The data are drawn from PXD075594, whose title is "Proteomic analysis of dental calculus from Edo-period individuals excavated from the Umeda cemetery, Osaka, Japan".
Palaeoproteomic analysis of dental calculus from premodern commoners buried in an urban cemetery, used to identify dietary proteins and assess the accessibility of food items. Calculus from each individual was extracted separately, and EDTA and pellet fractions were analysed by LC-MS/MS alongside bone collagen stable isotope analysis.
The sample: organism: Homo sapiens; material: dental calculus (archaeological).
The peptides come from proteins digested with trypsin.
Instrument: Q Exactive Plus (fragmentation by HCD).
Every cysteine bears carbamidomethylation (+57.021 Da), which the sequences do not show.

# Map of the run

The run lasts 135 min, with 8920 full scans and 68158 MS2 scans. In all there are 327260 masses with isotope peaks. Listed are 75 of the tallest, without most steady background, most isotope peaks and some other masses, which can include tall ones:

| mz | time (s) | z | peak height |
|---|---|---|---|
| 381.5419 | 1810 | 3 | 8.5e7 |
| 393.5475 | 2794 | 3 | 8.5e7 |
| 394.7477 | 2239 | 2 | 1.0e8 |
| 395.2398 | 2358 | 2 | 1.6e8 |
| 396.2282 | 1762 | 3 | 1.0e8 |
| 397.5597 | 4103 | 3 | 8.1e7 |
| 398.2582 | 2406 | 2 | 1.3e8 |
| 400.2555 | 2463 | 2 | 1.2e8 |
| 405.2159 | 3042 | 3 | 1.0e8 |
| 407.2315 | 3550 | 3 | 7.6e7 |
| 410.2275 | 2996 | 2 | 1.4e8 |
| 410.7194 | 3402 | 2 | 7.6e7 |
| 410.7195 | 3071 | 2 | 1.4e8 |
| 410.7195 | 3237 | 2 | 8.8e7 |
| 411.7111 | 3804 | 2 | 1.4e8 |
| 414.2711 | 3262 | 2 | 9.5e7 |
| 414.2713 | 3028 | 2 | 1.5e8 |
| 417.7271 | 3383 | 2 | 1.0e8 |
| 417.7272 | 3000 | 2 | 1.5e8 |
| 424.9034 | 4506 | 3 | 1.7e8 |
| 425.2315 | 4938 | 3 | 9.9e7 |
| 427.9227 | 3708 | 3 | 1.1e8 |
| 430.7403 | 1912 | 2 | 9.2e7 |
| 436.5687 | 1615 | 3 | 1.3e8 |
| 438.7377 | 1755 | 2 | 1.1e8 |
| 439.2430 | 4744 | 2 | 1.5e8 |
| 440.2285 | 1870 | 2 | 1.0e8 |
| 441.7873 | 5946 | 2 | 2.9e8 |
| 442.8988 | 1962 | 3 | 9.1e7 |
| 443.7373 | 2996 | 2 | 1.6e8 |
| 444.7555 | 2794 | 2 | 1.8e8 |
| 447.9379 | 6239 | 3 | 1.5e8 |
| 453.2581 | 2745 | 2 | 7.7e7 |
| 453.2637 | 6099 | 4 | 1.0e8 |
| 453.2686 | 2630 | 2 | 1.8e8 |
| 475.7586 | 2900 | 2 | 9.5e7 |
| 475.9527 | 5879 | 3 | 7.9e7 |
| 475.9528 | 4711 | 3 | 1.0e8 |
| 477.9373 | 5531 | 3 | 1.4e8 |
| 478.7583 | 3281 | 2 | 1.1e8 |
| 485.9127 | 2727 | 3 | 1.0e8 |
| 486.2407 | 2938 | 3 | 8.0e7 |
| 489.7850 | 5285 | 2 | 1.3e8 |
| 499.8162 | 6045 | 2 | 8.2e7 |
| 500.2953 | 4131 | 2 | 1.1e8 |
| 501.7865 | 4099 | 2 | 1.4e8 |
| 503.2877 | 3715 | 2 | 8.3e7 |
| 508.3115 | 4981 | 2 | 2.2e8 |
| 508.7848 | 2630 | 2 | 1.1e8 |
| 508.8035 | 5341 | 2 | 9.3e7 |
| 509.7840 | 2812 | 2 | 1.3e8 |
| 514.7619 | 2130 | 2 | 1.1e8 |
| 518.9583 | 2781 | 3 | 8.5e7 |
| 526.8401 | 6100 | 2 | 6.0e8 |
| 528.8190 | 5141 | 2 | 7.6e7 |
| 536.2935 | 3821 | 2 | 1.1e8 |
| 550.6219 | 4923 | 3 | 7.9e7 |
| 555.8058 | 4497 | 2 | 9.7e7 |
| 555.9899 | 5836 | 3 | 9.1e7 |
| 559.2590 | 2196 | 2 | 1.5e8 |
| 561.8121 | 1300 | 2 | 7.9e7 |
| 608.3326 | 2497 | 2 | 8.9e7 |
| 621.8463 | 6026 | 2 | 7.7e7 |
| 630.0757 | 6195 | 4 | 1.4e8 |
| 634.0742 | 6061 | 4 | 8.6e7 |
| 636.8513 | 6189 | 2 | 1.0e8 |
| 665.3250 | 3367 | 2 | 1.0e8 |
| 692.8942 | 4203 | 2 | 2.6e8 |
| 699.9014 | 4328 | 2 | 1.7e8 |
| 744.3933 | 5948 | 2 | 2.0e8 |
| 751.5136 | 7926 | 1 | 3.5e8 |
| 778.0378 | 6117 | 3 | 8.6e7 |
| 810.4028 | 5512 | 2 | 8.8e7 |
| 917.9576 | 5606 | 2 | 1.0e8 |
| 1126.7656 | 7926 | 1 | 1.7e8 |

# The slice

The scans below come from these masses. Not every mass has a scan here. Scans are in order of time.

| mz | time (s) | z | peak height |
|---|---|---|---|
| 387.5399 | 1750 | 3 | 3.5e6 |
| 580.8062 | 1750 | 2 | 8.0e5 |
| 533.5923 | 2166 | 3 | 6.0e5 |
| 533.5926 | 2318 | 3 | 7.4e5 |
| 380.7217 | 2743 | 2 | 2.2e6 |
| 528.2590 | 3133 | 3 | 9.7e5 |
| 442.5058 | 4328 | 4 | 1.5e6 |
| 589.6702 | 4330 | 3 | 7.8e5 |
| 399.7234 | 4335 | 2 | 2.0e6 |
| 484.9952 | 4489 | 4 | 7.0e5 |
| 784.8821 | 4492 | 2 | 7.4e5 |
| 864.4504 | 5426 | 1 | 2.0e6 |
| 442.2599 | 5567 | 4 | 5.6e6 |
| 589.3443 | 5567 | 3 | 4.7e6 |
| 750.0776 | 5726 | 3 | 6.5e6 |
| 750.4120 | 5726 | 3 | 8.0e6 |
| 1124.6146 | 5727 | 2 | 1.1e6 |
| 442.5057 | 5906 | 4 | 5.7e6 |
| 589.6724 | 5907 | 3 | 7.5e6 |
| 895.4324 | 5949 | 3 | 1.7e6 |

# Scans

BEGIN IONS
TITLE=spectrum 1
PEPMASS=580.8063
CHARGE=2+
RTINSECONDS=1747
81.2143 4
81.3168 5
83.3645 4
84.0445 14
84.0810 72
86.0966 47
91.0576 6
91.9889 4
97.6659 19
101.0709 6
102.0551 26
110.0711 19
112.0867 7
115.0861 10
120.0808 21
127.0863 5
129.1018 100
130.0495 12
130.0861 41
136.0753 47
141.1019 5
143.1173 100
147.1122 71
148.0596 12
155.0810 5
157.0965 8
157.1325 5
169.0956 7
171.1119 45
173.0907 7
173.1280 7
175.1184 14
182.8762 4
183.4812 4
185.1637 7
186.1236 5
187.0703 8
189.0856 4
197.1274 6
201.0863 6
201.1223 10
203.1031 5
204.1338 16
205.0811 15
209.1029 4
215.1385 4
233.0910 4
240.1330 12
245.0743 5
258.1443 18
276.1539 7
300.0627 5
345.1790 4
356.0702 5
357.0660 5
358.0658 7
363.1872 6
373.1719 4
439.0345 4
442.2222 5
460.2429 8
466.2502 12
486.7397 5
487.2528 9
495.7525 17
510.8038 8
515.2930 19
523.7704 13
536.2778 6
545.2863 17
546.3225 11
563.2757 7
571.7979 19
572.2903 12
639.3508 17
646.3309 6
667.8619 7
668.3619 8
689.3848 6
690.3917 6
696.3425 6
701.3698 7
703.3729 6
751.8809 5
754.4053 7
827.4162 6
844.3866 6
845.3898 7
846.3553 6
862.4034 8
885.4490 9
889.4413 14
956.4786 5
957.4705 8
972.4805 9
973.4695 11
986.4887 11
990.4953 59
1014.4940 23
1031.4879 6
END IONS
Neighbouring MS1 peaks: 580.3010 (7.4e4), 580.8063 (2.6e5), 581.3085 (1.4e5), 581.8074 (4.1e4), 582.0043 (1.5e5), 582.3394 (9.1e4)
Assignment: AVTSRWPSEK
Reliability: firm, 99%
Close rivals: none in contention
Identified fragments:
y1 +K: 147.1122
y2 +E: 276.1539
y3 +S: 363.1872
y4 +P: 460.2429
y7 +SRW: 889.4413
y8 +T: 990.4953
y8 2+: 495.7525
y9 2+ +V: 545.2863
b2 +AV: 171.1119
b5 +TSR: 515.2930
b6 +W: 701.3698
b8 +PS: 885.4490
b9 +E: 1014.4940
y1-H2O: 129.1018
y1-NH3: 130.0861
y2-H2O: 258.1443
y3-H2O: 345.1790
y4-H2O: 442.2222
y8-H2O: 972.4805
y8-NH3: 973.4695
y8-H2O 2+: 486.7397
y9-H2O 2+: 536.2778
a2: 143.1173
p-H2O 2+: 571.7979
p-NH3 2+: 572.2903
E-H2O immonium: 84.0445
K-NH3 immonium: 84.0810
E immonium: 102.0551
R-NH3 immonium: 112.0867

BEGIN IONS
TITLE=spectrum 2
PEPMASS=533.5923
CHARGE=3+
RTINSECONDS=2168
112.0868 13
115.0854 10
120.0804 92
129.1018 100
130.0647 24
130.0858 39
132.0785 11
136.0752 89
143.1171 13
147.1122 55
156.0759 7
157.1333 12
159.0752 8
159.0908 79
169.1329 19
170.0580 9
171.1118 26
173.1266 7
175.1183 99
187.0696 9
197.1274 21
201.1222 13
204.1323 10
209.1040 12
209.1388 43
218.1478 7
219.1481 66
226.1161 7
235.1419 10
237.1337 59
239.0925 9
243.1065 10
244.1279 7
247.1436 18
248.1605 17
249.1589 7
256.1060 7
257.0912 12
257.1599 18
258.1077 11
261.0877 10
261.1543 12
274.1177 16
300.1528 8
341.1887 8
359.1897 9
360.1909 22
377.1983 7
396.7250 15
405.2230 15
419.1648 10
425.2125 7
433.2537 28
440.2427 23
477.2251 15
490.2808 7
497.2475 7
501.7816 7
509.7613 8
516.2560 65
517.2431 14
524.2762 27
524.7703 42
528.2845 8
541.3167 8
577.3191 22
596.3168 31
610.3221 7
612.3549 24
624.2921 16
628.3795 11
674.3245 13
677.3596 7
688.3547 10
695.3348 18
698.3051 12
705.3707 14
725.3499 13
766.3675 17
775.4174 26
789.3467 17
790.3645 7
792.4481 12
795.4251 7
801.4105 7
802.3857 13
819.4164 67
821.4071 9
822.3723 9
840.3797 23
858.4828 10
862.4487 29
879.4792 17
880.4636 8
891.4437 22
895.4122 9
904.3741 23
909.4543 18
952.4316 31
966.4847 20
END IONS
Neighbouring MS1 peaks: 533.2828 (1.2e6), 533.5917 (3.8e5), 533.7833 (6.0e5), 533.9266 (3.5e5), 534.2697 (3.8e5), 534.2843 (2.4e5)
Assignment: HVPVYVDDSM(+15.99)VGHK
Reliability: firm, 99%
Close rivals: none in contention
Identified fragments:
y1 +K: 147.1122
y3 +GH: 341.1887
y6 +SM(+15.99)V: 674.3245
y7 +D: 789.3467
y8 +D: 904.3741
b2 +HV: 237.1337
b4 +PV: 433.2537
b5 +Y: 596.3168
y1-H2O: 129.1018
y1-NH3: 130.0858
y7-CH4SO: 725.3499
y8-CH4SO: 840.3797
y11-H2O 2+: 624.2921
a2: 209.1388
internal-PVY: 360.1909
Y immonium: 136.0752

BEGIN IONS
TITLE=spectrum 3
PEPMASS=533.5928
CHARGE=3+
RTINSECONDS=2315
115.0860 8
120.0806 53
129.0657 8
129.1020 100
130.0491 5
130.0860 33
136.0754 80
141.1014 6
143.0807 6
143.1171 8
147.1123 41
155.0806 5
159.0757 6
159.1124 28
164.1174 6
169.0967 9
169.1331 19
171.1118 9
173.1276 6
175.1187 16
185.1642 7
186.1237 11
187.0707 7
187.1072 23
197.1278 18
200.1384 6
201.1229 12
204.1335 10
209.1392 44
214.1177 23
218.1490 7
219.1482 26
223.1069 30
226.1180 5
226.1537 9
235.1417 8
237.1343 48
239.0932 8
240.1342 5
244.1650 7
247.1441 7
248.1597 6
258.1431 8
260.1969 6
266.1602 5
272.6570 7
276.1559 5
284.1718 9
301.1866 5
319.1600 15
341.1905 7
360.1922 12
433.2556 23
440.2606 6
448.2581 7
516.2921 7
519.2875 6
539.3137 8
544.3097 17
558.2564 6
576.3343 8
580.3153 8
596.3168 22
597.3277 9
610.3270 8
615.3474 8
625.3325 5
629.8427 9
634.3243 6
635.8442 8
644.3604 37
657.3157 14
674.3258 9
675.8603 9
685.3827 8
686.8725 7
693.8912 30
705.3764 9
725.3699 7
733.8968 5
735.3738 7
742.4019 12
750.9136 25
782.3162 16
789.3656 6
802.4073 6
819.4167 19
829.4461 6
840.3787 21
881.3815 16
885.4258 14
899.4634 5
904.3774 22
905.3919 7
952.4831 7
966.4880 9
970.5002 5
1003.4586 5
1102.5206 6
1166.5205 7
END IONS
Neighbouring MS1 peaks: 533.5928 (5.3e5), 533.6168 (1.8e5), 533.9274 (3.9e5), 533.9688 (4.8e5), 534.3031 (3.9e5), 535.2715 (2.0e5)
The same precursor as scan 2, but 2 min later. The peaks in common include scan 2's b2, b4, b5, y1, y3, y6 and y8.
Assignment: HVPVYVDDSM(+15.99)VGHK
Reliability: firm, 99%
Close rivals: none in contention
Identified fragments:
y1 +K: 147.1123
y2 +H: 284.1718
y3 +G: 341.1905
y4 +V: 440.2606
y6 +SM(+15.99): 674.3258
y7 +D: 789.3656
y8 +D: 904.3774
y9 +V: 1003.4586
y10 +Y: 1166.5205
b2 +HV: 237.1343
b4 +PV: 433.2556
b5 +Y: 596.3168
y1-H2O: 129.1020
y1-NH3: 130.0860
y2-H2O: 266.1602
y6-CH4SO: 610.3270
y8-CH4SO: 840.3787
y10-CH4SO: 1102.5206
a2: 209.1392
internal-PVY: 360.1922
Y immonium: 136.0754

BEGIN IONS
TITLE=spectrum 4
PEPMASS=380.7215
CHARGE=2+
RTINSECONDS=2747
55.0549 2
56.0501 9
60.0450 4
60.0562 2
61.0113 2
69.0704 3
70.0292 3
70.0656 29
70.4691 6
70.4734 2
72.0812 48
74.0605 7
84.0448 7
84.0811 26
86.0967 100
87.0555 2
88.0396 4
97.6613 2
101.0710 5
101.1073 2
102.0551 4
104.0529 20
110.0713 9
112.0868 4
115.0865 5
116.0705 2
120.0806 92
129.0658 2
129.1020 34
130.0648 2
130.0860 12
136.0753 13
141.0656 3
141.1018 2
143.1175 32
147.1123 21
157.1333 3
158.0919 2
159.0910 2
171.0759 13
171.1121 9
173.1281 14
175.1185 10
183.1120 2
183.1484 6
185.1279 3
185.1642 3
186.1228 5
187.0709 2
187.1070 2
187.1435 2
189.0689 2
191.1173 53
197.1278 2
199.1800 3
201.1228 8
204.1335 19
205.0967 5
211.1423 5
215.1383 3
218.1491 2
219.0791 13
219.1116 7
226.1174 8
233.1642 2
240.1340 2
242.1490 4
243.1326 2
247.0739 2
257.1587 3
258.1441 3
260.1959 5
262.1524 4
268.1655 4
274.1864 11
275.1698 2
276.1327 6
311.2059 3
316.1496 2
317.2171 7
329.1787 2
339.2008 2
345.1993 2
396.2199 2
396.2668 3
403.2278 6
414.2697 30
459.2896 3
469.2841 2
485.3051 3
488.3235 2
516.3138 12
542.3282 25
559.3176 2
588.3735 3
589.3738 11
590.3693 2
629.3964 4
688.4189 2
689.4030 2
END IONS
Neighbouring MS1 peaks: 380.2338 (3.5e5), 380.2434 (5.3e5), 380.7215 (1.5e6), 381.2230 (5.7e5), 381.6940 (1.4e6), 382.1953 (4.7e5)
Assignment: AFGAPIGK
Reliability: firm, 98%
Close rivals: none in contention
Identified fragments:
y1 +K: 147.1123
y2 +G: 204.1335
y3 +I: 317.2171
y4 +P: 414.2697
y5 +A: 485.3051
y6 +G: 542.3282
y7 2+ +F: 345.1993
b2 +AF: 219.1116
b3 +G: 276.1327
y1-H2O: 129.1020
y1-NH3: 130.0860
y2-H2O: 186.1228
y2-NH3: 187.1070
a2: 191.1173
internal-GA-CO: 101.0710
internal-GA: 129.0658
internal-IG-CO: 143.1175
internal-IG: 171.1121
internal-PI-CO: 183.1484
internal-FG: 205.0967
internal-PI: 211.1423
internal-GAP: 226.1174
internal-PIG: 268.1655
internal-GAPI: 339.2008
P immonium: 70.0656
K-NH3 immonium: 84.0811
L/I immonium: 86.0967
K immonium: 101.1073
F immonium: 120.0806

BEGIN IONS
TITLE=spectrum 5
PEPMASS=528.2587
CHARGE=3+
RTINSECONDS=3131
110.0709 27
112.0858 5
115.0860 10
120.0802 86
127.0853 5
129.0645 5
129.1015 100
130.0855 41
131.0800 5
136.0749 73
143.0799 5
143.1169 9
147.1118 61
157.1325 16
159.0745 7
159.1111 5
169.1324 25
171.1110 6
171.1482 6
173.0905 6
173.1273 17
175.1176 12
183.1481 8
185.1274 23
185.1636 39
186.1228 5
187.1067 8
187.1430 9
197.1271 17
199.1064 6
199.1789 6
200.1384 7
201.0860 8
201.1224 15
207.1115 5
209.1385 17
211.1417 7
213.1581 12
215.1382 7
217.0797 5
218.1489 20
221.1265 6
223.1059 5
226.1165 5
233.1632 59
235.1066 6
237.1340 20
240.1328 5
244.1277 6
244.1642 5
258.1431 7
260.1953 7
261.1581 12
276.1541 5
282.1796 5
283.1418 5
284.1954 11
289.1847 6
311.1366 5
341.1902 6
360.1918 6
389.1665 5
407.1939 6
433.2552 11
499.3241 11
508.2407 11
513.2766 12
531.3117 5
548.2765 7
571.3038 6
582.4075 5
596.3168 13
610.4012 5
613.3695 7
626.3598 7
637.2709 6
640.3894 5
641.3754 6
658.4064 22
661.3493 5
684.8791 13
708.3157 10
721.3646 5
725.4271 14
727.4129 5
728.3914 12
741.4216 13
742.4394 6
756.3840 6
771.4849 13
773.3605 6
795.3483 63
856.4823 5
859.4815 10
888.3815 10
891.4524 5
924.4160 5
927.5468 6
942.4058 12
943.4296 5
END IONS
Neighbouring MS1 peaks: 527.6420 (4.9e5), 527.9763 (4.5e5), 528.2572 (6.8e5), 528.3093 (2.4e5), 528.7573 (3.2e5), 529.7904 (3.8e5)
Against scan 2, the neutral mass is about 16.00 Da lighter. The peaks in common include that scan's b2, b4, b5, y1 and y3. Shifted by that mass: that scan's y7 to 773.3605, y8 to 888.3815.
Assignment: HVPVYVDDSMVGHK
Reliability: firm, 98%
Close rivals: none in contention
Identified fragments:
y1 +K: 147.1118
y3 +GH: 341.1902
y5 +MV: 571.3038
y7 +DS: 773.3605
y8 +D: 888.3815
b2 +HV: 237.1340
b4 +PV: 433.2552
b5 +Y: 596.3168
y1-H2O: 129.1015
y1-NH3: 130.0855
a2: 209.1385
internal-PVY: 360.1918
H immonium: 110.0709
Y immonium: 136.0749

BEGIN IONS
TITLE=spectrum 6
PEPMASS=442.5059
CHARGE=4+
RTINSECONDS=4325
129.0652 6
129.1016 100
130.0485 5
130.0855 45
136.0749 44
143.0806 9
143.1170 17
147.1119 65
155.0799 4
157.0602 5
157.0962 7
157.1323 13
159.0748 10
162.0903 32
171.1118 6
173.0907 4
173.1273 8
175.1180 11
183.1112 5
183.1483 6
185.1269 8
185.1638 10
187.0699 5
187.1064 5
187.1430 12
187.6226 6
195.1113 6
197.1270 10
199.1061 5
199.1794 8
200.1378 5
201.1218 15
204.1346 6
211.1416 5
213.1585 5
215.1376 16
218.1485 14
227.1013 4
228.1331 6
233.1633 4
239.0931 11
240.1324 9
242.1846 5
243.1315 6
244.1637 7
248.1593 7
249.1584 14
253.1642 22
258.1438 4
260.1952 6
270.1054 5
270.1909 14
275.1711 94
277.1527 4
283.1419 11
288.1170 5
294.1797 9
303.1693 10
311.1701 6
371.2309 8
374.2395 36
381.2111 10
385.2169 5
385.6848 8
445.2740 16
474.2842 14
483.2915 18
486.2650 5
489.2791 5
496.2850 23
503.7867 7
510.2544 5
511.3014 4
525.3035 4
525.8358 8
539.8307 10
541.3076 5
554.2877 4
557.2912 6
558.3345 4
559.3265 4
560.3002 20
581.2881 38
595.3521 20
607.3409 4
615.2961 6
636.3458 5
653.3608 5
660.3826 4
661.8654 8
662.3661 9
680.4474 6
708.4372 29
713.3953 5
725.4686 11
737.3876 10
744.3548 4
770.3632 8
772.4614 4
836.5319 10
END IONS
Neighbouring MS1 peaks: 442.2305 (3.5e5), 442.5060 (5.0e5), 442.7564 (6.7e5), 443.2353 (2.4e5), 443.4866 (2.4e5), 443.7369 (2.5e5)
Assignment: LRPEVLKEIQ(+0.98)DAVGAK
Reliability: firm, 98%
Close rivals: none in contention
Identified fragments:
y1 +K: 147.1119
y2 +A: 218.1485
y3 +G: 275.1711
y4 +V: 374.2395
y4 2+: 187.6226
y5 +A: 445.2740
y6 +D: 560.3002
b2 +LR: 270.1909
b4 +PE: 496.2850
b5 +V: 595.3521
b6 +L: 708.4372
b7 +K: 836.5319
b8 2+ +E: 483.2915
b9 2+ +I: 539.8307
b11 2+ +Q(+0.98)D: 661.8654
y1-H2O: 129.1016
y1-NH3: 130.0855
y2-H2O: 200.1378
y2-NH3: 201.1218
y3-NH3: 258.1438
b2-NH3: 253.1642
b3-H2O 2+: 175.1180
b4-NH3 2+: 240.1324
b8-H2O 2+: 474.2842
internal-GA: 129.0652
internal-AV-CO: 143.1170
internal-VG: 157.0962
internal-DA-CO: 159.0748
internal-AV: 171.1118
internal-VL-CO: 185.1638
internal-DA: 187.0699
internal-PE-CO: 199.1061
internal-VL: 213.1585
internal-EI-CO: 215.1376
internal-PE: 227.1013
internal-AVG: 228.1331
internal-LK: 242.1846
internal-EI: 243.1315
b11 2+ isotope: 662.3661

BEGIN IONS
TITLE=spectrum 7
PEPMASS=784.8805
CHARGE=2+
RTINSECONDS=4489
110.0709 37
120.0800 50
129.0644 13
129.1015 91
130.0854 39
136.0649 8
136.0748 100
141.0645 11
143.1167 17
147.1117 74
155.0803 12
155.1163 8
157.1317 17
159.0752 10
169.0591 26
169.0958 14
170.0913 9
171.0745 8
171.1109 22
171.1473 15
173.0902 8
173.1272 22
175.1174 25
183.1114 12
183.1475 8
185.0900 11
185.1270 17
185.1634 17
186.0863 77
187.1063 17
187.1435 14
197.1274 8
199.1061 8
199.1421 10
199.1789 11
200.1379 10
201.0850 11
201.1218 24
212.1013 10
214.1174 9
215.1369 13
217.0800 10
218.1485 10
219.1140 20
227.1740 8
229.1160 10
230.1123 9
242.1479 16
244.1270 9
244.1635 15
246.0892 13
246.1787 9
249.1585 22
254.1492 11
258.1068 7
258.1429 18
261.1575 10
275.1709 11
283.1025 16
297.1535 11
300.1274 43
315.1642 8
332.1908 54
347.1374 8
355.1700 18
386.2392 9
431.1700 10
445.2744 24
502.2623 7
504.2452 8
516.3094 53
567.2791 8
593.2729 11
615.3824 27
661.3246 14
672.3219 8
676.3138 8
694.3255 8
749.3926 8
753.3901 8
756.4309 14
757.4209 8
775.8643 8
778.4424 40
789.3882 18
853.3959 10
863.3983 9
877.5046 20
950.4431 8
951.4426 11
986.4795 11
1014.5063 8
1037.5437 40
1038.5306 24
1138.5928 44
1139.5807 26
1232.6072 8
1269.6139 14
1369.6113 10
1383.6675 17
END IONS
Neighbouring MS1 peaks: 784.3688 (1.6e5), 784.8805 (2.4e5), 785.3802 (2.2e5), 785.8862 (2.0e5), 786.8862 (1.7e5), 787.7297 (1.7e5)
Assignment: GQNMTCVYVAIGQK
Reliability: firm, 99%
Close rivals: none in contention
Identified fragments:
y1 +K: 147.1117
y2 +Q: 275.1709
y3 +G: 332.1908
y4 +I: 445.2744
y5 +A: 516.3094
y6 +V: 615.3824
y7 +Y: 778.4424
y8 +V: 877.5046
y9 +C: 1037.5437
y10 +T: 1138.5928
y11 +M: 1269.6139
y12 +N: 1383.6675
b2 +GQ: 186.0863
b3 +N: 300.1274
b4 +M: 431.1700
y1-H2O: 129.1015
y1-NH3: 130.0854
y2-NH3: 258.1429
y3-NH3: 315.1642
b2-NH3: 169.0591
b3-NH3: 283.1025
p-H2O 2+: 775.8643
internal-VA-CO: 143.1167
internal-AI-CO: 157.1317
internal-VA: 171.1109
internal-AI: 185.1270
internal-AIG: 242.1479
internal-NM: 246.0892
internal-NMT: 347.1374
Y immonium: 136.0748

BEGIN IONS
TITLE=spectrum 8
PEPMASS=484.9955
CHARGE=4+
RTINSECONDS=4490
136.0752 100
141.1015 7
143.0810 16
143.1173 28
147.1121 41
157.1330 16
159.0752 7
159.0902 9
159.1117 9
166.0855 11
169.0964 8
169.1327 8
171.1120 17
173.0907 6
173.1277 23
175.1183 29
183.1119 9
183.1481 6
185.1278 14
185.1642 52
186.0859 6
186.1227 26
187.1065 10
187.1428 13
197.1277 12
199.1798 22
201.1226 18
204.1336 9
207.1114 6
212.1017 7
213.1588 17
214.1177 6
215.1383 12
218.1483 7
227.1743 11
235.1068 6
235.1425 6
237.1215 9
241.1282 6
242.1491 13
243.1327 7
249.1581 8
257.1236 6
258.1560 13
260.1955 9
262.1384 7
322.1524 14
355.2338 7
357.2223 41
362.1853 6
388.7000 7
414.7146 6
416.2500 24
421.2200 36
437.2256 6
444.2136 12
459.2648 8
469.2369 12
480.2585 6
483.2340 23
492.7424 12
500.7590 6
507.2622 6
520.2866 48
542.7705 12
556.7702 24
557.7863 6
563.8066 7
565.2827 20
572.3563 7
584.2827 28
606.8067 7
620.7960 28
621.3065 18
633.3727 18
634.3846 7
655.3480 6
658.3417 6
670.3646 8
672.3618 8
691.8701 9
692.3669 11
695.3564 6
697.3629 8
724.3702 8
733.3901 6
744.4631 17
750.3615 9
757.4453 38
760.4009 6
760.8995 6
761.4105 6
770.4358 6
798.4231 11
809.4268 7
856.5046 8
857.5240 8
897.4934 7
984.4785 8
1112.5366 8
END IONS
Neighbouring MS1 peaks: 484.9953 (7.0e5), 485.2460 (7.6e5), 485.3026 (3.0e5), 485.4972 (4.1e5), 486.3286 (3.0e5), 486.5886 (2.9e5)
Assignment: AANPHGRNFFQLYVM(+15.99)R
Reliability: firm, 99%
Close rivals: none in contention
Identified fragments:
y1 +R: 175.1183
y2 +M(+15.99): 322.1524
y3 +V: 421.2200
y4 +Y: 584.2827
y5 +L: 697.3629
y10 2+: 695.3564
b2 +AA: 143.0810
b3 +N: 257.1236
b9 2+: 483.2340
b10 +F: 1112.5366
b10 2+: 556.7702
b11 2+ +Q: 620.7960
y2-CH4SO: 258.1560
y3-CH4SO: 357.2223
y4-CH4SO: 520.2866
y5-CH4SO: 633.3727
b13-NH3 2+: 750.3615
internal-RNFF: 565.2827
Y immonium: 136.0752

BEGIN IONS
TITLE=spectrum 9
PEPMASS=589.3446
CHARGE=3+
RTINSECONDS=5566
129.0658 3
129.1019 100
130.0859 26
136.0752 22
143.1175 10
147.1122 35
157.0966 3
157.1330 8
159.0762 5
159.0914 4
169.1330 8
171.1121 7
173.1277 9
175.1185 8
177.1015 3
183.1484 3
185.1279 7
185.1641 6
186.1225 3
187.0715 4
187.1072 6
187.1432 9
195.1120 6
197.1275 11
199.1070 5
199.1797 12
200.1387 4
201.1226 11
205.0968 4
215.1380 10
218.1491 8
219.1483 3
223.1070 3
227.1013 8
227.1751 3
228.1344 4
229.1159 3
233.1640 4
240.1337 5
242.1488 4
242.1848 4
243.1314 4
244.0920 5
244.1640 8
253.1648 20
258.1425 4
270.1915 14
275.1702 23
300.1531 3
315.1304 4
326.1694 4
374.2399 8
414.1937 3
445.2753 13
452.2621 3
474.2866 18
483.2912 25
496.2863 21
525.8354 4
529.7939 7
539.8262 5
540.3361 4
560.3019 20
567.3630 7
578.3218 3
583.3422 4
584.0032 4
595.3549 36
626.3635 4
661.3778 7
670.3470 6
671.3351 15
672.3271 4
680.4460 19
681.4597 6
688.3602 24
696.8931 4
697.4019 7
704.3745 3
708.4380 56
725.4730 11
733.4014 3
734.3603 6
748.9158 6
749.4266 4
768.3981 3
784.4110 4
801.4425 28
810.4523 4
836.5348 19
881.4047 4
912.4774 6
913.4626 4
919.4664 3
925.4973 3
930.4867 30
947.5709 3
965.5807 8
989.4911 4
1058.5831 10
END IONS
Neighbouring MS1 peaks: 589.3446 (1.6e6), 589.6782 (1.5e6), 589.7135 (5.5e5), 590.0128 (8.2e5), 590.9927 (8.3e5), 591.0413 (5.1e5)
Against scan 6, the neutral mass is about 0.98 Da lighter. Recurring here: scan 6's b7, b8 2+, y1, y2, y3, y4, y5 and y6. Moved by the same mass, divided by the ion's charge: that scan's b11 2+ to 661.3778.
Assignment: LRPEVLKEIQDAVGAK
Reliability: firm, 99%
Close rivals: none in contention
Identified fragments:
y1 +K: 147.1122
y2 +A: 218.1491
y3 +G: 275.1702
y4 +V: 374.2399
y5 +A: 445.2753
y6 +D: 560.3019
y7 +Q: 688.3602
y8 +I: 801.4425
y9 +E: 930.4867
y10 +K: 1058.5831
y10 2+: 529.7939
y14 2+: 748.9158
b2 +LR: 270.1915
b4 +PE: 496.2863
b5 +V: 595.3549
b6 +L: 708.4380
b7 +K: 836.5348
b8 +E: 965.5807
b8 2+: 483.2912
b11 2+ +IQD: 661.3778
b12 2+ +A: 696.8931
b15 2+ +VGA: 810.4523
y1-H2O: 129.1019
y1-NH3: 130.0859
y2-H2O: 200.1387
y2-NH3: 201.1226
y3-NH3: 258.1425
y7-H2O: 670.3470
y7-NH3: 671.3351
y8-NH3: 784.4110
y9-H2O: 912.4774
y9-NH3: 913.4626
b2-NH3: 253.1648
b3-H2O 2+: 175.1185
b4-NH3 2+: 240.1337
b5-NH3: 578.3218
b8-H2O: 947.5709
b8-H2O 2+: 474.2866
a5: 567.3630
a6: 680.4460
p-H2O 3+: 583.3422
internal-GA: 129.0658
internal-AV-CO: 143.1175
internal-VG: 157.0966
internal-DA-CO: 159.0762
internal-AV: 171.1121
internal-DA: 187.0715
internal-PE-CO: 199.1070
internal-EI-CO: 215.1380
internal-PE: 227.1013
internal-AVG: 228.1344
internal-EV: 229.1159
internal-IQ: 242.1488
internal-LK: 242.1848
internal-EI: 243.1314
internal-QD: 244.0920
internal-QDA: 315.1304
internal-PEV: 326.1694
internal-QDAV: 414.1937

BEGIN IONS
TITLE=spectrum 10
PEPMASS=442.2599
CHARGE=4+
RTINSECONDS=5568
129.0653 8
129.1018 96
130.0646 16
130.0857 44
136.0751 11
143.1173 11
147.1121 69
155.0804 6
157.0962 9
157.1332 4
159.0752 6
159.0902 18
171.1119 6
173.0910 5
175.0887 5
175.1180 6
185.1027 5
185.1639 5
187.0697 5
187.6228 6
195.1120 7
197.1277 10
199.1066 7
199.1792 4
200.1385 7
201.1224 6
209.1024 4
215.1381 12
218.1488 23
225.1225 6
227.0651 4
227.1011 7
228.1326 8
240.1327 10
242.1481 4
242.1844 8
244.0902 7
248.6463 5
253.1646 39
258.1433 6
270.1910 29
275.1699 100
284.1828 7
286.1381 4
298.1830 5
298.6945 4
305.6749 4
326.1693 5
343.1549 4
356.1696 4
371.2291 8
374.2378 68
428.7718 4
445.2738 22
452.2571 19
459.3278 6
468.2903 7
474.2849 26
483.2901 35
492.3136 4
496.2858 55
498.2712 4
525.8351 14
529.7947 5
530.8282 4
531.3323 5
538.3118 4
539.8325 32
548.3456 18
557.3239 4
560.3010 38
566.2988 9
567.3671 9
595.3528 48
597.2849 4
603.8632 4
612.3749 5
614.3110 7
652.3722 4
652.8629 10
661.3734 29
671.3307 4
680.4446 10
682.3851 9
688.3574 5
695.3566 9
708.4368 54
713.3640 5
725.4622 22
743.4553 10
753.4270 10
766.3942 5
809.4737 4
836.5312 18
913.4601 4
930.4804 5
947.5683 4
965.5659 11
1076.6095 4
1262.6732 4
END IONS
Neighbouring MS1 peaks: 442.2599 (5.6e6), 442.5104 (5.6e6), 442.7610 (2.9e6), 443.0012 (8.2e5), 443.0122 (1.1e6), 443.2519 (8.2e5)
The same neutral mass as scan 9, in a different charge state and at about the same time. The peaks in common include scan 9's y2, y3, y4, y5, y6, y7, y9 and y10 2+.
Assignment: LRPEVLKEIQDAVGAK
Reliability: firm, 99%
Close rivals: none in contention
Identified fragments:
y1 +K: 147.1121
y2 +A: 218.1488
y3 +G: 275.1699
y4 +V: 374.2378
y4 2+: 187.6228
y5 +A: 445.2738
y6 +D: 560.3010
y7 +Q: 688.3574
y9 +EI: 930.4804
y10 2+ +K: 529.7947
b2 +LR: 270.1910
b4 +PE: 496.2858
b4 2+: 248.6463
b5 +V: 595.3528
b5 2+: 298.1830
b6 +L: 708.4368
b7 +K: 836.5312
b8 +E: 965.5659
b8 2+: 483.2901
b9 2+ +I: 539.8325
b10 2+ +Q: 603.8632
b11 2+ +D: 661.3734
y1-H2O: 129.1018
y1-NH3: 130.0857
y2-H2O: 200.1385
y2-NH3: 201.1224
y3-NH3: 258.1433
y7-NH3: 671.3307
y9-NH3: 913.4601
b2-NH3: 253.1646
b3-H2O 2+: 175.1180
b4-NH3 2+: 240.1327
b8-H2O: 947.5683
b8-H2O 2+: 474.2849
b9-H2O 2+: 530.8282
b11-H2O 2+: 652.3722
b11-NH3 2+: 652.8629
a4: 468.2903
a6: 680.4446
internal-GA: 129.0653
internal-AV-CO: 143.1173
internal-VG: 157.0962
internal-DA-CO: 159.0752
internal-AV: 171.1119
internal-DA: 187.0697
internal-PE-CO: 199.1066
internal-PE: 227.1011
internal-AVG: 228.1326
internal-IQ: 242.1481
internal-LK: 242.1844
internal-QD: 244.0902
internal-DAV: 286.1381
internal-PEV: 326.1693
internal-LKE: 371.2291
b9-H2O 2+ isotope: 531.3323

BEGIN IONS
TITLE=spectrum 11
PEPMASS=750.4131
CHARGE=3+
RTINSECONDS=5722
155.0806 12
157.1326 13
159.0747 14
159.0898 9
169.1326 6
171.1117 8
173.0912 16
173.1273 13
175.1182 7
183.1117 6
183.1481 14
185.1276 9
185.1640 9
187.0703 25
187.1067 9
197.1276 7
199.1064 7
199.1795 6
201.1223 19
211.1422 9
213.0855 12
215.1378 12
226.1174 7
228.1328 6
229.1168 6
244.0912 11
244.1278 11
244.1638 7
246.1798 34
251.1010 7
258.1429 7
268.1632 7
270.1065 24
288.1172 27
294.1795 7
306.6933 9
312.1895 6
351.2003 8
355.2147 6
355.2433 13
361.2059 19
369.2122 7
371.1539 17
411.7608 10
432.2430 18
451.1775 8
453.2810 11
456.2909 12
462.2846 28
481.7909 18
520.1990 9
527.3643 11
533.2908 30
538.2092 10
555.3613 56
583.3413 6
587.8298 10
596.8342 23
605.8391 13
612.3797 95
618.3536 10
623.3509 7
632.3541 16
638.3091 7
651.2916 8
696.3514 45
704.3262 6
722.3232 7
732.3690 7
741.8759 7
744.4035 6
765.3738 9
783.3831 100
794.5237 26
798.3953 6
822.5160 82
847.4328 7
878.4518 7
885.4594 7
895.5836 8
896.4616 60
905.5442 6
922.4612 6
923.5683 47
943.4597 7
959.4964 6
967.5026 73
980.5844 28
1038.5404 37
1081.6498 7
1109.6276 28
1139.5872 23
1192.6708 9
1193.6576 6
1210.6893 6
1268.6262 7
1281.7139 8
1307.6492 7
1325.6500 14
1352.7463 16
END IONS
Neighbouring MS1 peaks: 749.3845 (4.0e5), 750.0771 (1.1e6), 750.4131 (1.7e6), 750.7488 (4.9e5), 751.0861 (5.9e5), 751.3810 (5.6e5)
Assignment: RVVTVGPLTGETAALSYTADVK at M+1
Reliability: firm, 99%
Close rivals: none in contention
Identified fragments:
y2 +VK: 246.1798
y3 +D: 361.2059
y4 +A: 432.2430
y5 +T: 533.2908
y6 +Y: 696.3514
y7 +S: 783.3831
y8 +L: 896.4616
y9 +A: 967.5026
y10 +A: 1038.5404
y11 +T: 1139.5872
y12 +E: 1268.6262
y13 +G: 1325.6500
y17 2+: 847.4328
b3 +RVV: 355.2433
b4 +T: 456.2909
b5 +V: 555.3613
b6 +G: 612.3797
b6 2+: 306.6933
b8 +PL: 822.5160
b8 2+: 411.7608
b9 +T: 923.5683
b9 2+: 462.2846
b10 +G: 980.5844
b11 +E: 1109.6276
b12 2+ +T: 605.8391
b13 +A: 1281.7139
b14 +A: 1352.7463
y5-H2O 2+: 258.1429
y7-H2O: 765.3738
y8-H2O: 878.4518
y13-H2O: 1307.6492
b9-H2O: 905.5442
b9-H2O 2+: 453.2810
b10-H2O 2+: 481.7909
b12-H2O: 1192.6708
b12-H2O 2+: 596.8342
b13-H2O 2+: 632.3541
a5: 527.3643
a8: 794.5237
p-NH3 3+: 744.4035
internal-GP: 155.0806
internal-AL-CO: 157.1326
internal-TG: 159.0747
internal-TA: 173.0912
internal-VT-CO: 173.1273
internal-VT-H2O: 183.1117
internal-PL-CO: 183.1481
internal-AL: 185.1276
internal-GE: 187.0703
internal-LT-H2O: 197.1276
internal-VT: 201.1223
internal-PL: 211.1422
internal-LT: 215.1378
internal-TAA-H2O: 226.1174
internal-TAA: 244.1278
internal-SY: 251.1010
internal-GPL: 268.1632
internal-TGE-H2O: 270.1065
internal-TGE: 288.1172
internal-PLT-H2O: 294.1795
internal-PLT: 312.1895
internal-GPLT: 369.2122
internal-YTAD: 451.1775

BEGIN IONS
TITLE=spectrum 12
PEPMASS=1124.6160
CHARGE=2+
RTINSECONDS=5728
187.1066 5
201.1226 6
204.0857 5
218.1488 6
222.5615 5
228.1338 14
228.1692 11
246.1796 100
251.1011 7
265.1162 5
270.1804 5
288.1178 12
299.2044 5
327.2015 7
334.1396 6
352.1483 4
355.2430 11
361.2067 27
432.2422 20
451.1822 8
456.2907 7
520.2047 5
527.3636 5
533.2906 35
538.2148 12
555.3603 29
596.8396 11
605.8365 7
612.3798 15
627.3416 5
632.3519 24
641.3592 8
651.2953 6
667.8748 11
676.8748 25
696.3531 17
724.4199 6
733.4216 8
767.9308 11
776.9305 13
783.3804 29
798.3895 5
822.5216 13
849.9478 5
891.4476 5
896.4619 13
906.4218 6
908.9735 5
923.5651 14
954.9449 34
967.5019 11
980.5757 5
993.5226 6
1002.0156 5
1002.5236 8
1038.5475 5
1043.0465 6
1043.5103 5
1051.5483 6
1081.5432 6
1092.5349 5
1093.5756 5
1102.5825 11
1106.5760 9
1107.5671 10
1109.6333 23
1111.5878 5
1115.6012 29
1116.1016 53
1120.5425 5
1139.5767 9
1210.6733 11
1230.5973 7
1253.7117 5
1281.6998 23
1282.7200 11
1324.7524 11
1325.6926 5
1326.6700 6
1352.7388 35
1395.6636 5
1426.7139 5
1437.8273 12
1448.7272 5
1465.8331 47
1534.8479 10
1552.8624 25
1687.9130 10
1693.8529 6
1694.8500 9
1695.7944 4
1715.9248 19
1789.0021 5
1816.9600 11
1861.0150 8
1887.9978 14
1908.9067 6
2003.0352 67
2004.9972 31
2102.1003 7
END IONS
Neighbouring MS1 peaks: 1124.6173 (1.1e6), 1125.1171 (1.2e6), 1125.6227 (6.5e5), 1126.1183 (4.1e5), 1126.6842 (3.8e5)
Assignment: RVVTVGPLTGETAALSYTADVK
Reliability: firm, 99%
Close rivals: none in contention
Identified fragments:
y2 +VK: 246.1796
y3 +D: 361.2067
y4 +A: 432.2422
y5 +T: 533.2906
y6 +Y: 696.3531
y7 +S: 783.3804
y8 +L: 896.4619
y9 +A: 967.5019
y10 +A: 1038.5475
y11 +T: 1139.5767
y14 +TGE: 1426.7139
y17 +GPL: 1693.8529
b3 +RVV: 355.2430
b4 +T: 456.2907
b5 +V: 555.3603
b6 +G: 612.3798
b8 +PL: 822.5216
b9 +T: 923.5651
b10 +G: 980.5757
b11 +E: 1109.6333
b12 +T: 1210.6733
b12 2+: 605.8365
b13 +A: 1281.6998
b13 2+: 641.3592
b14 +A: 1352.7388
b14 2+: 676.8748
b15 +L: 1465.8331
b15 2+: 733.4216
b16 +S: 1552.8624
b16 2+: 776.9305
b17 +Y: 1715.9248
b18 +T: 1816.9600
b18 2+: 908.9735
b19 +A: 1887.9978
b20 +D: 2003.0352
b20 2+: 1002.0156
b21 +V: 2102.1003
b21 2+: 1051.5483
y2-H2O: 228.1692
b12-H2O 2+: 596.8396
b13-H2O 2+: 632.3519
b14-H2O 2+: 667.8748
b15-H2O 2+: 724.4199
b16-H2O: 1534.8479
b16-H2O 2+: 767.9308
b17-NH3 2+: 849.9478
b20-NH3 2+: 993.5226
b21-NH3 2+: 1043.0465
a5: 527.3636
a13: 1253.7117
a14: 1324.7524
a15: 1437.8273
p-H2O 2+: 1115.6012
p-NH3 2+: 1116.1016
internal-VT: 201.1226
internal-SY: 251.1011
internal-YT: 265.1162
internal-TGE: 288.1178
internal-SYT-H2O: 334.1396
internal-SYT: 352.1483
internal-YTAD: 451.1822
b20 2+ isotope: 1002.5236
y17 isotope: 1694.8500

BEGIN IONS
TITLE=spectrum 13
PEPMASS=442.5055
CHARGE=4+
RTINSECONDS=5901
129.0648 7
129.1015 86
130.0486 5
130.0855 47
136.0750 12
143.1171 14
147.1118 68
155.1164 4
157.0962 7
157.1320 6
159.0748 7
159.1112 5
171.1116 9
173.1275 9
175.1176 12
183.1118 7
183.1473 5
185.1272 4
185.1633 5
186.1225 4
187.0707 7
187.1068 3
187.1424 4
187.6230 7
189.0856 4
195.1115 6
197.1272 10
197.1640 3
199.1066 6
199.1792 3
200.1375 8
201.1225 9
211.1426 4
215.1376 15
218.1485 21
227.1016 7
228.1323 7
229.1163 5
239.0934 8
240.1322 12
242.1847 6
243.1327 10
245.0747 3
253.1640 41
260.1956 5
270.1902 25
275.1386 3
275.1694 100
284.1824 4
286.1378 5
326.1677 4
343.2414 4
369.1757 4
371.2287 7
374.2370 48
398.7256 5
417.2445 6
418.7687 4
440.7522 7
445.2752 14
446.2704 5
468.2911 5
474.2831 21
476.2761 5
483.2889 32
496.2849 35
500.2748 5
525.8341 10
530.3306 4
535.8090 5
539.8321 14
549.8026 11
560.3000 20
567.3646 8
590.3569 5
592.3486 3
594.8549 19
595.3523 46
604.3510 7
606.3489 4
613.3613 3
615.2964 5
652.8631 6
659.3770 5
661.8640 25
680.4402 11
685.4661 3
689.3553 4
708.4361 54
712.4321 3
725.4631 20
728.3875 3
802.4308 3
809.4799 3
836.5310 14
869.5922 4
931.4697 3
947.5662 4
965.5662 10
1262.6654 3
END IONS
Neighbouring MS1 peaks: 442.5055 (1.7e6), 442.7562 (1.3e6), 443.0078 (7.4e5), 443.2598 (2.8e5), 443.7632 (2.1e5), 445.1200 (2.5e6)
The same precursor as scan 6, but 26 min later. The peaks in common include that scan's b11 2+, y1, y2, y3, y4, y4 2+, y5 and y6.
Assignment: LRPEVLKEIQ(+0.98)DAVGAK
Reliability: firm, 99%
Close rivals: none in contention
Identified fragments:
y1 +K: 147.1118
y2 +A: 218.1485
y3 +G: 275.1694
y4 +V: 374.2370
y4 2+: 187.6230
y5 +A: 445.2752
y6 +D: 560.3000
y8 +IQ(+0.98): 802.4308
y9 +E: 931.4697
b2 +LR: 270.1902
b4 +PE: 496.2849
b5 +V: 595.3523
b6 +L: 708.4361
b7 +K: 836.5310
b7 2+: 418.7687
b8 +E: 965.5662
b8 2+: 483.2889
b9 2+ +I: 539.8321
b10 2+ +Q(+0.98): 604.3510
b11 2+ +D: 661.8640
y1-H2O: 129.1015
y1-NH3: 130.0855
y2-H2O: 200.1375
y2-NH3: 201.1225
b2-NH3: 253.1640
b3-H2O 2+: 175.1176
b4-NH3 2+: 240.1322
b8-H2O: 947.5662
b8-H2O 2+: 474.2831
b11-H2O 2+: 652.8631
a4: 468.2911
a6: 680.4402
internal-GA: 129.0648
internal-AV-CO: 143.1171
internal-VG: 157.0962
internal-DA-CO: 159.0748
internal-AV: 171.1116
internal-DA: 187.0707
internal-PE-CO: 199.1066
internal-EI-CO: 215.1376
internal-PE: 227.1016
internal-AVG: 228.1323
internal-EV: 229.1163
internal-LK: 242.1847
internal-EI: 243.1327
internal-Q(+0.98)D: 245.0747
internal-DAV: 286.1378
internal-PEV: 326.1677
internal-LKE: 371.2287

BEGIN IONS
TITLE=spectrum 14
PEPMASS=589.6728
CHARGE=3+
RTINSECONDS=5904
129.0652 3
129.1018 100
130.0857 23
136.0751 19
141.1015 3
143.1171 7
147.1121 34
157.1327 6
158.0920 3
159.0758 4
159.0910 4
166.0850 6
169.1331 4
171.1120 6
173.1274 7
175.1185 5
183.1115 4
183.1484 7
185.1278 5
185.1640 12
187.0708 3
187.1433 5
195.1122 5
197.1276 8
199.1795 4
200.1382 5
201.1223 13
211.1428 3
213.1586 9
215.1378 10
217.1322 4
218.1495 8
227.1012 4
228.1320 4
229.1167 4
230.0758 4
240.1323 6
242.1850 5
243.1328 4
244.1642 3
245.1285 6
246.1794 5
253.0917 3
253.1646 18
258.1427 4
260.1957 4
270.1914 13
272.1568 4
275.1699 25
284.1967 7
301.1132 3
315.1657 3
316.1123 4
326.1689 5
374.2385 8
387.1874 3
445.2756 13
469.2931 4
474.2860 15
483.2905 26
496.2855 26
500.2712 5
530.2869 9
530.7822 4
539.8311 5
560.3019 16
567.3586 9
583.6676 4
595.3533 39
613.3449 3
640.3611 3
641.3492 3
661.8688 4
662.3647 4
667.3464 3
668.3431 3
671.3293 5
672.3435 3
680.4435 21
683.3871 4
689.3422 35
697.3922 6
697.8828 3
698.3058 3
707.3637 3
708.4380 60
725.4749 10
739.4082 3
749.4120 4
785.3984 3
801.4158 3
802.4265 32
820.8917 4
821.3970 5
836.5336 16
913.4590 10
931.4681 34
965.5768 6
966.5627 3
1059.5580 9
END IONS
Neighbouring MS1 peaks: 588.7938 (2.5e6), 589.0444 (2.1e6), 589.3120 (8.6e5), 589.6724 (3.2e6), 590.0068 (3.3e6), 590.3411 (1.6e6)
Same neutral mass as scan 6, at another charge, but 26 min later. The peaks in common include scan 6's b9 2+, b11 2+, y1, y2, y3, y4, y5 and y6.
Assignment: LRPEVLKEIQ(+0.98)DAVGAK
Reliability: firm, 99%
Close rivals: none in contention
Identified fragments:
y1 +K: 147.1121
y2 +A: 218.1495
y3 +G: 275.1699
y4 +V: 374.2385
y5 +A: 445.2756
y6 +D: 560.3019
y7 +Q(+0.98): 689.3422
y8 +I: 802.4265
y9 +E: 931.4681
y10 +K: 1059.5580
y10 2+: 530.2869
y14 2+: 749.4120
b2 +LR: 270.1914
b4 +PE: 496.2855
b5 +V: 595.3533
b6 +L: 708.4380
b7 +K: 836.5336
b8 +E: 965.5768
b8 2+: 483.2905
b9 2+ +I: 539.8311
b11 2+ +Q(+0.98)D: 661.8688
b12 2+ +A: 697.3922
y1-H2O: 129.1018
y1-NH3: 130.0857
y2-H2O: 200.1382
y2-NH3: 201.1223
y3-NH3: 258.1427
y7-H2O: 671.3293
y8-NH3: 785.3984
y9-H2O: 913.4590
b2-NH3: 253.1646
b3-H2O 2+: 175.1185
b4-NH3 2+: 240.1323
b8-H2O 2+: 474.2860
a5: 567.3586
a6: 680.4435
p-H2O 3+: 583.6676
internal-GA: 129.0652
internal-AV-CO: 143.1171
internal-DA-CO: 159.0758
internal-AV: 171.1120
internal-VL-CO: 185.1640
internal-DA: 187.0708
internal-VL: 213.1586
internal-EI-CO: 215.1378
internal-PE: 227.1012
internal-AVG: 228.1320
internal-EV: 229.1167
internal-LK: 242.1850
internal-EI: 243.1328
internal-Q(+0.98)DA: 316.1123
internal-PEV: 326.1689
internal-KEIQ(+0.98): 500.2712
b11 2+ isotope: 662.3647

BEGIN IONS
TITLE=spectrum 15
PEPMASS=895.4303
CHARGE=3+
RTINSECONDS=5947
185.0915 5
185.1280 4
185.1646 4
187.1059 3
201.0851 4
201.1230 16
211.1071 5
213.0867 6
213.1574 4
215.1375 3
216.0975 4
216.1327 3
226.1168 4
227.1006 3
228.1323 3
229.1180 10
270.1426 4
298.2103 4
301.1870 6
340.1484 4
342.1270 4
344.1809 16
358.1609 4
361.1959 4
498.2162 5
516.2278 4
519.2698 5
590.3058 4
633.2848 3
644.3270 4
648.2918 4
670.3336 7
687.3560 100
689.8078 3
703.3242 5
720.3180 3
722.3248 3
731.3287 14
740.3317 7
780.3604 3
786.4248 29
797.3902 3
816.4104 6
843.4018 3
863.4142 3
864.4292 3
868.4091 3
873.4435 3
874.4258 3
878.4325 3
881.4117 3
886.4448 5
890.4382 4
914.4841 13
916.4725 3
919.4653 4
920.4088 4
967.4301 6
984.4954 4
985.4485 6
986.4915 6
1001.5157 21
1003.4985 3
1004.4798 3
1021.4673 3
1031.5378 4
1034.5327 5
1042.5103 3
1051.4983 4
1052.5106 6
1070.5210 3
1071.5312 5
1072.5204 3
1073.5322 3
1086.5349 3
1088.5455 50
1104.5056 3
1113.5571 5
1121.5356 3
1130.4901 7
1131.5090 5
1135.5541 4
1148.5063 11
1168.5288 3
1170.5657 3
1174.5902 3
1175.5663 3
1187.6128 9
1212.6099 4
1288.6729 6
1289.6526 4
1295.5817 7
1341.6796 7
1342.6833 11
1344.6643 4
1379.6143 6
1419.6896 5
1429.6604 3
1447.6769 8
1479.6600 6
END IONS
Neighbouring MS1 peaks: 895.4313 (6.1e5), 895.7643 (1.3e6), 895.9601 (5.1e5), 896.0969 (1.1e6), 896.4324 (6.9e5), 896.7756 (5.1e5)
Assignment: EVEASKPEDYFTTVSSQVPAGTWR
Reliability: firm, 99%
Close rivals: none in contention
Identified fragments:
y2 +WR: 361.1959
y4 +GT: 519.2698
y5 +A: 590.3058
y6 +P: 687.3560
y6 2+: 344.1809
y7 +V: 786.4248
y8 +Q: 914.4841
y9 +S: 1001.5157
y10 +S: 1088.5455
y11 +V: 1187.6128
y12 +T: 1288.6729
b2 +EV: 229.1180
b3 +E: 358.1609
b5 +AS: 516.2278
b6 +K: 644.3270
b9 +PED: 985.4485
b10 +Y: 1148.5063
b11 +F: 1295.5817
b11 2+: 648.2918
y6-NH3: 670.3336
y9-NH3: 984.4954
y10-H2O: 1070.5210
y10-NH3: 1071.5312
b2-H2O: 211.1071
b3-H2O: 340.1484
b5-H2O: 498.2162
b9-H2O: 967.4301
b10-H2O: 1130.4901
b12-NH3: 1379.6143
b12-H2O 2+: 689.8078
b13-H2O: 1479.6600
b13-H2O 2+: 740.3317
a2: 201.1230
internal-VS: 187.1059
internal-EA: 201.0851
internal-SQ: 216.0975
internal-SK: 216.1327
internal-PAG: 226.1168
internal-PE: 227.1006
internal-QV: 228.1323
internal-PED: 342.1270

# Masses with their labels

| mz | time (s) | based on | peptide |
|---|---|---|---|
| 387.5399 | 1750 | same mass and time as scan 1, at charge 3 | AVTSRWPSEK |
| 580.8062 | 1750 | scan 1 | AVTSRWPSEK |
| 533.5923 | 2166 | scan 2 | HVPVYVDDSM(+15.99)VGHK |
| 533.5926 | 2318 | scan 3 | HVPVYVDDSM(+15.99)VGHK |
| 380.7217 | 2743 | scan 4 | AFGAPIGK |
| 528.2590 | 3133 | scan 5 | HVPVYVDDSMVGHK |
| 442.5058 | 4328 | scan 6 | LRPEVLKEIQ(+0.98)DAVGAK |
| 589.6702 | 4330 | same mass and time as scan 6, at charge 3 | LRPEVLKEIQ(+0.98)DAVGAK |
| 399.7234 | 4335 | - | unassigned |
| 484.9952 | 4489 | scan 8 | AANPHGRNFFQLYVM(+15.99)R |
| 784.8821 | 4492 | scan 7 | GQNMTCVYVAIGQK |
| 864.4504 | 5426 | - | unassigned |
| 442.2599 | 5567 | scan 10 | LRPEVLKEIQDAVGAK |
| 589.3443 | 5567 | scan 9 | LRPEVLKEIQDAVGAK |
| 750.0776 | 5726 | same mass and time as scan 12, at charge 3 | RVVTVGPLTGETAALSYTADVK |
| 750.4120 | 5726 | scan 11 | RVVTVGPLTGETAALSYTADVK at M+1 |
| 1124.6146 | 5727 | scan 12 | RVVTVGPLTGETAALSYTADVK |
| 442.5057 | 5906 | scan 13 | LRPEVLKEIQ(+0.98)DAVGAK |
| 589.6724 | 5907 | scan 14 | LRPEVLKEIQ(+0.98)DAVGAK |
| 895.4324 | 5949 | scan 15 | EVEASKPEDYFTTVSSQVPAGTWR |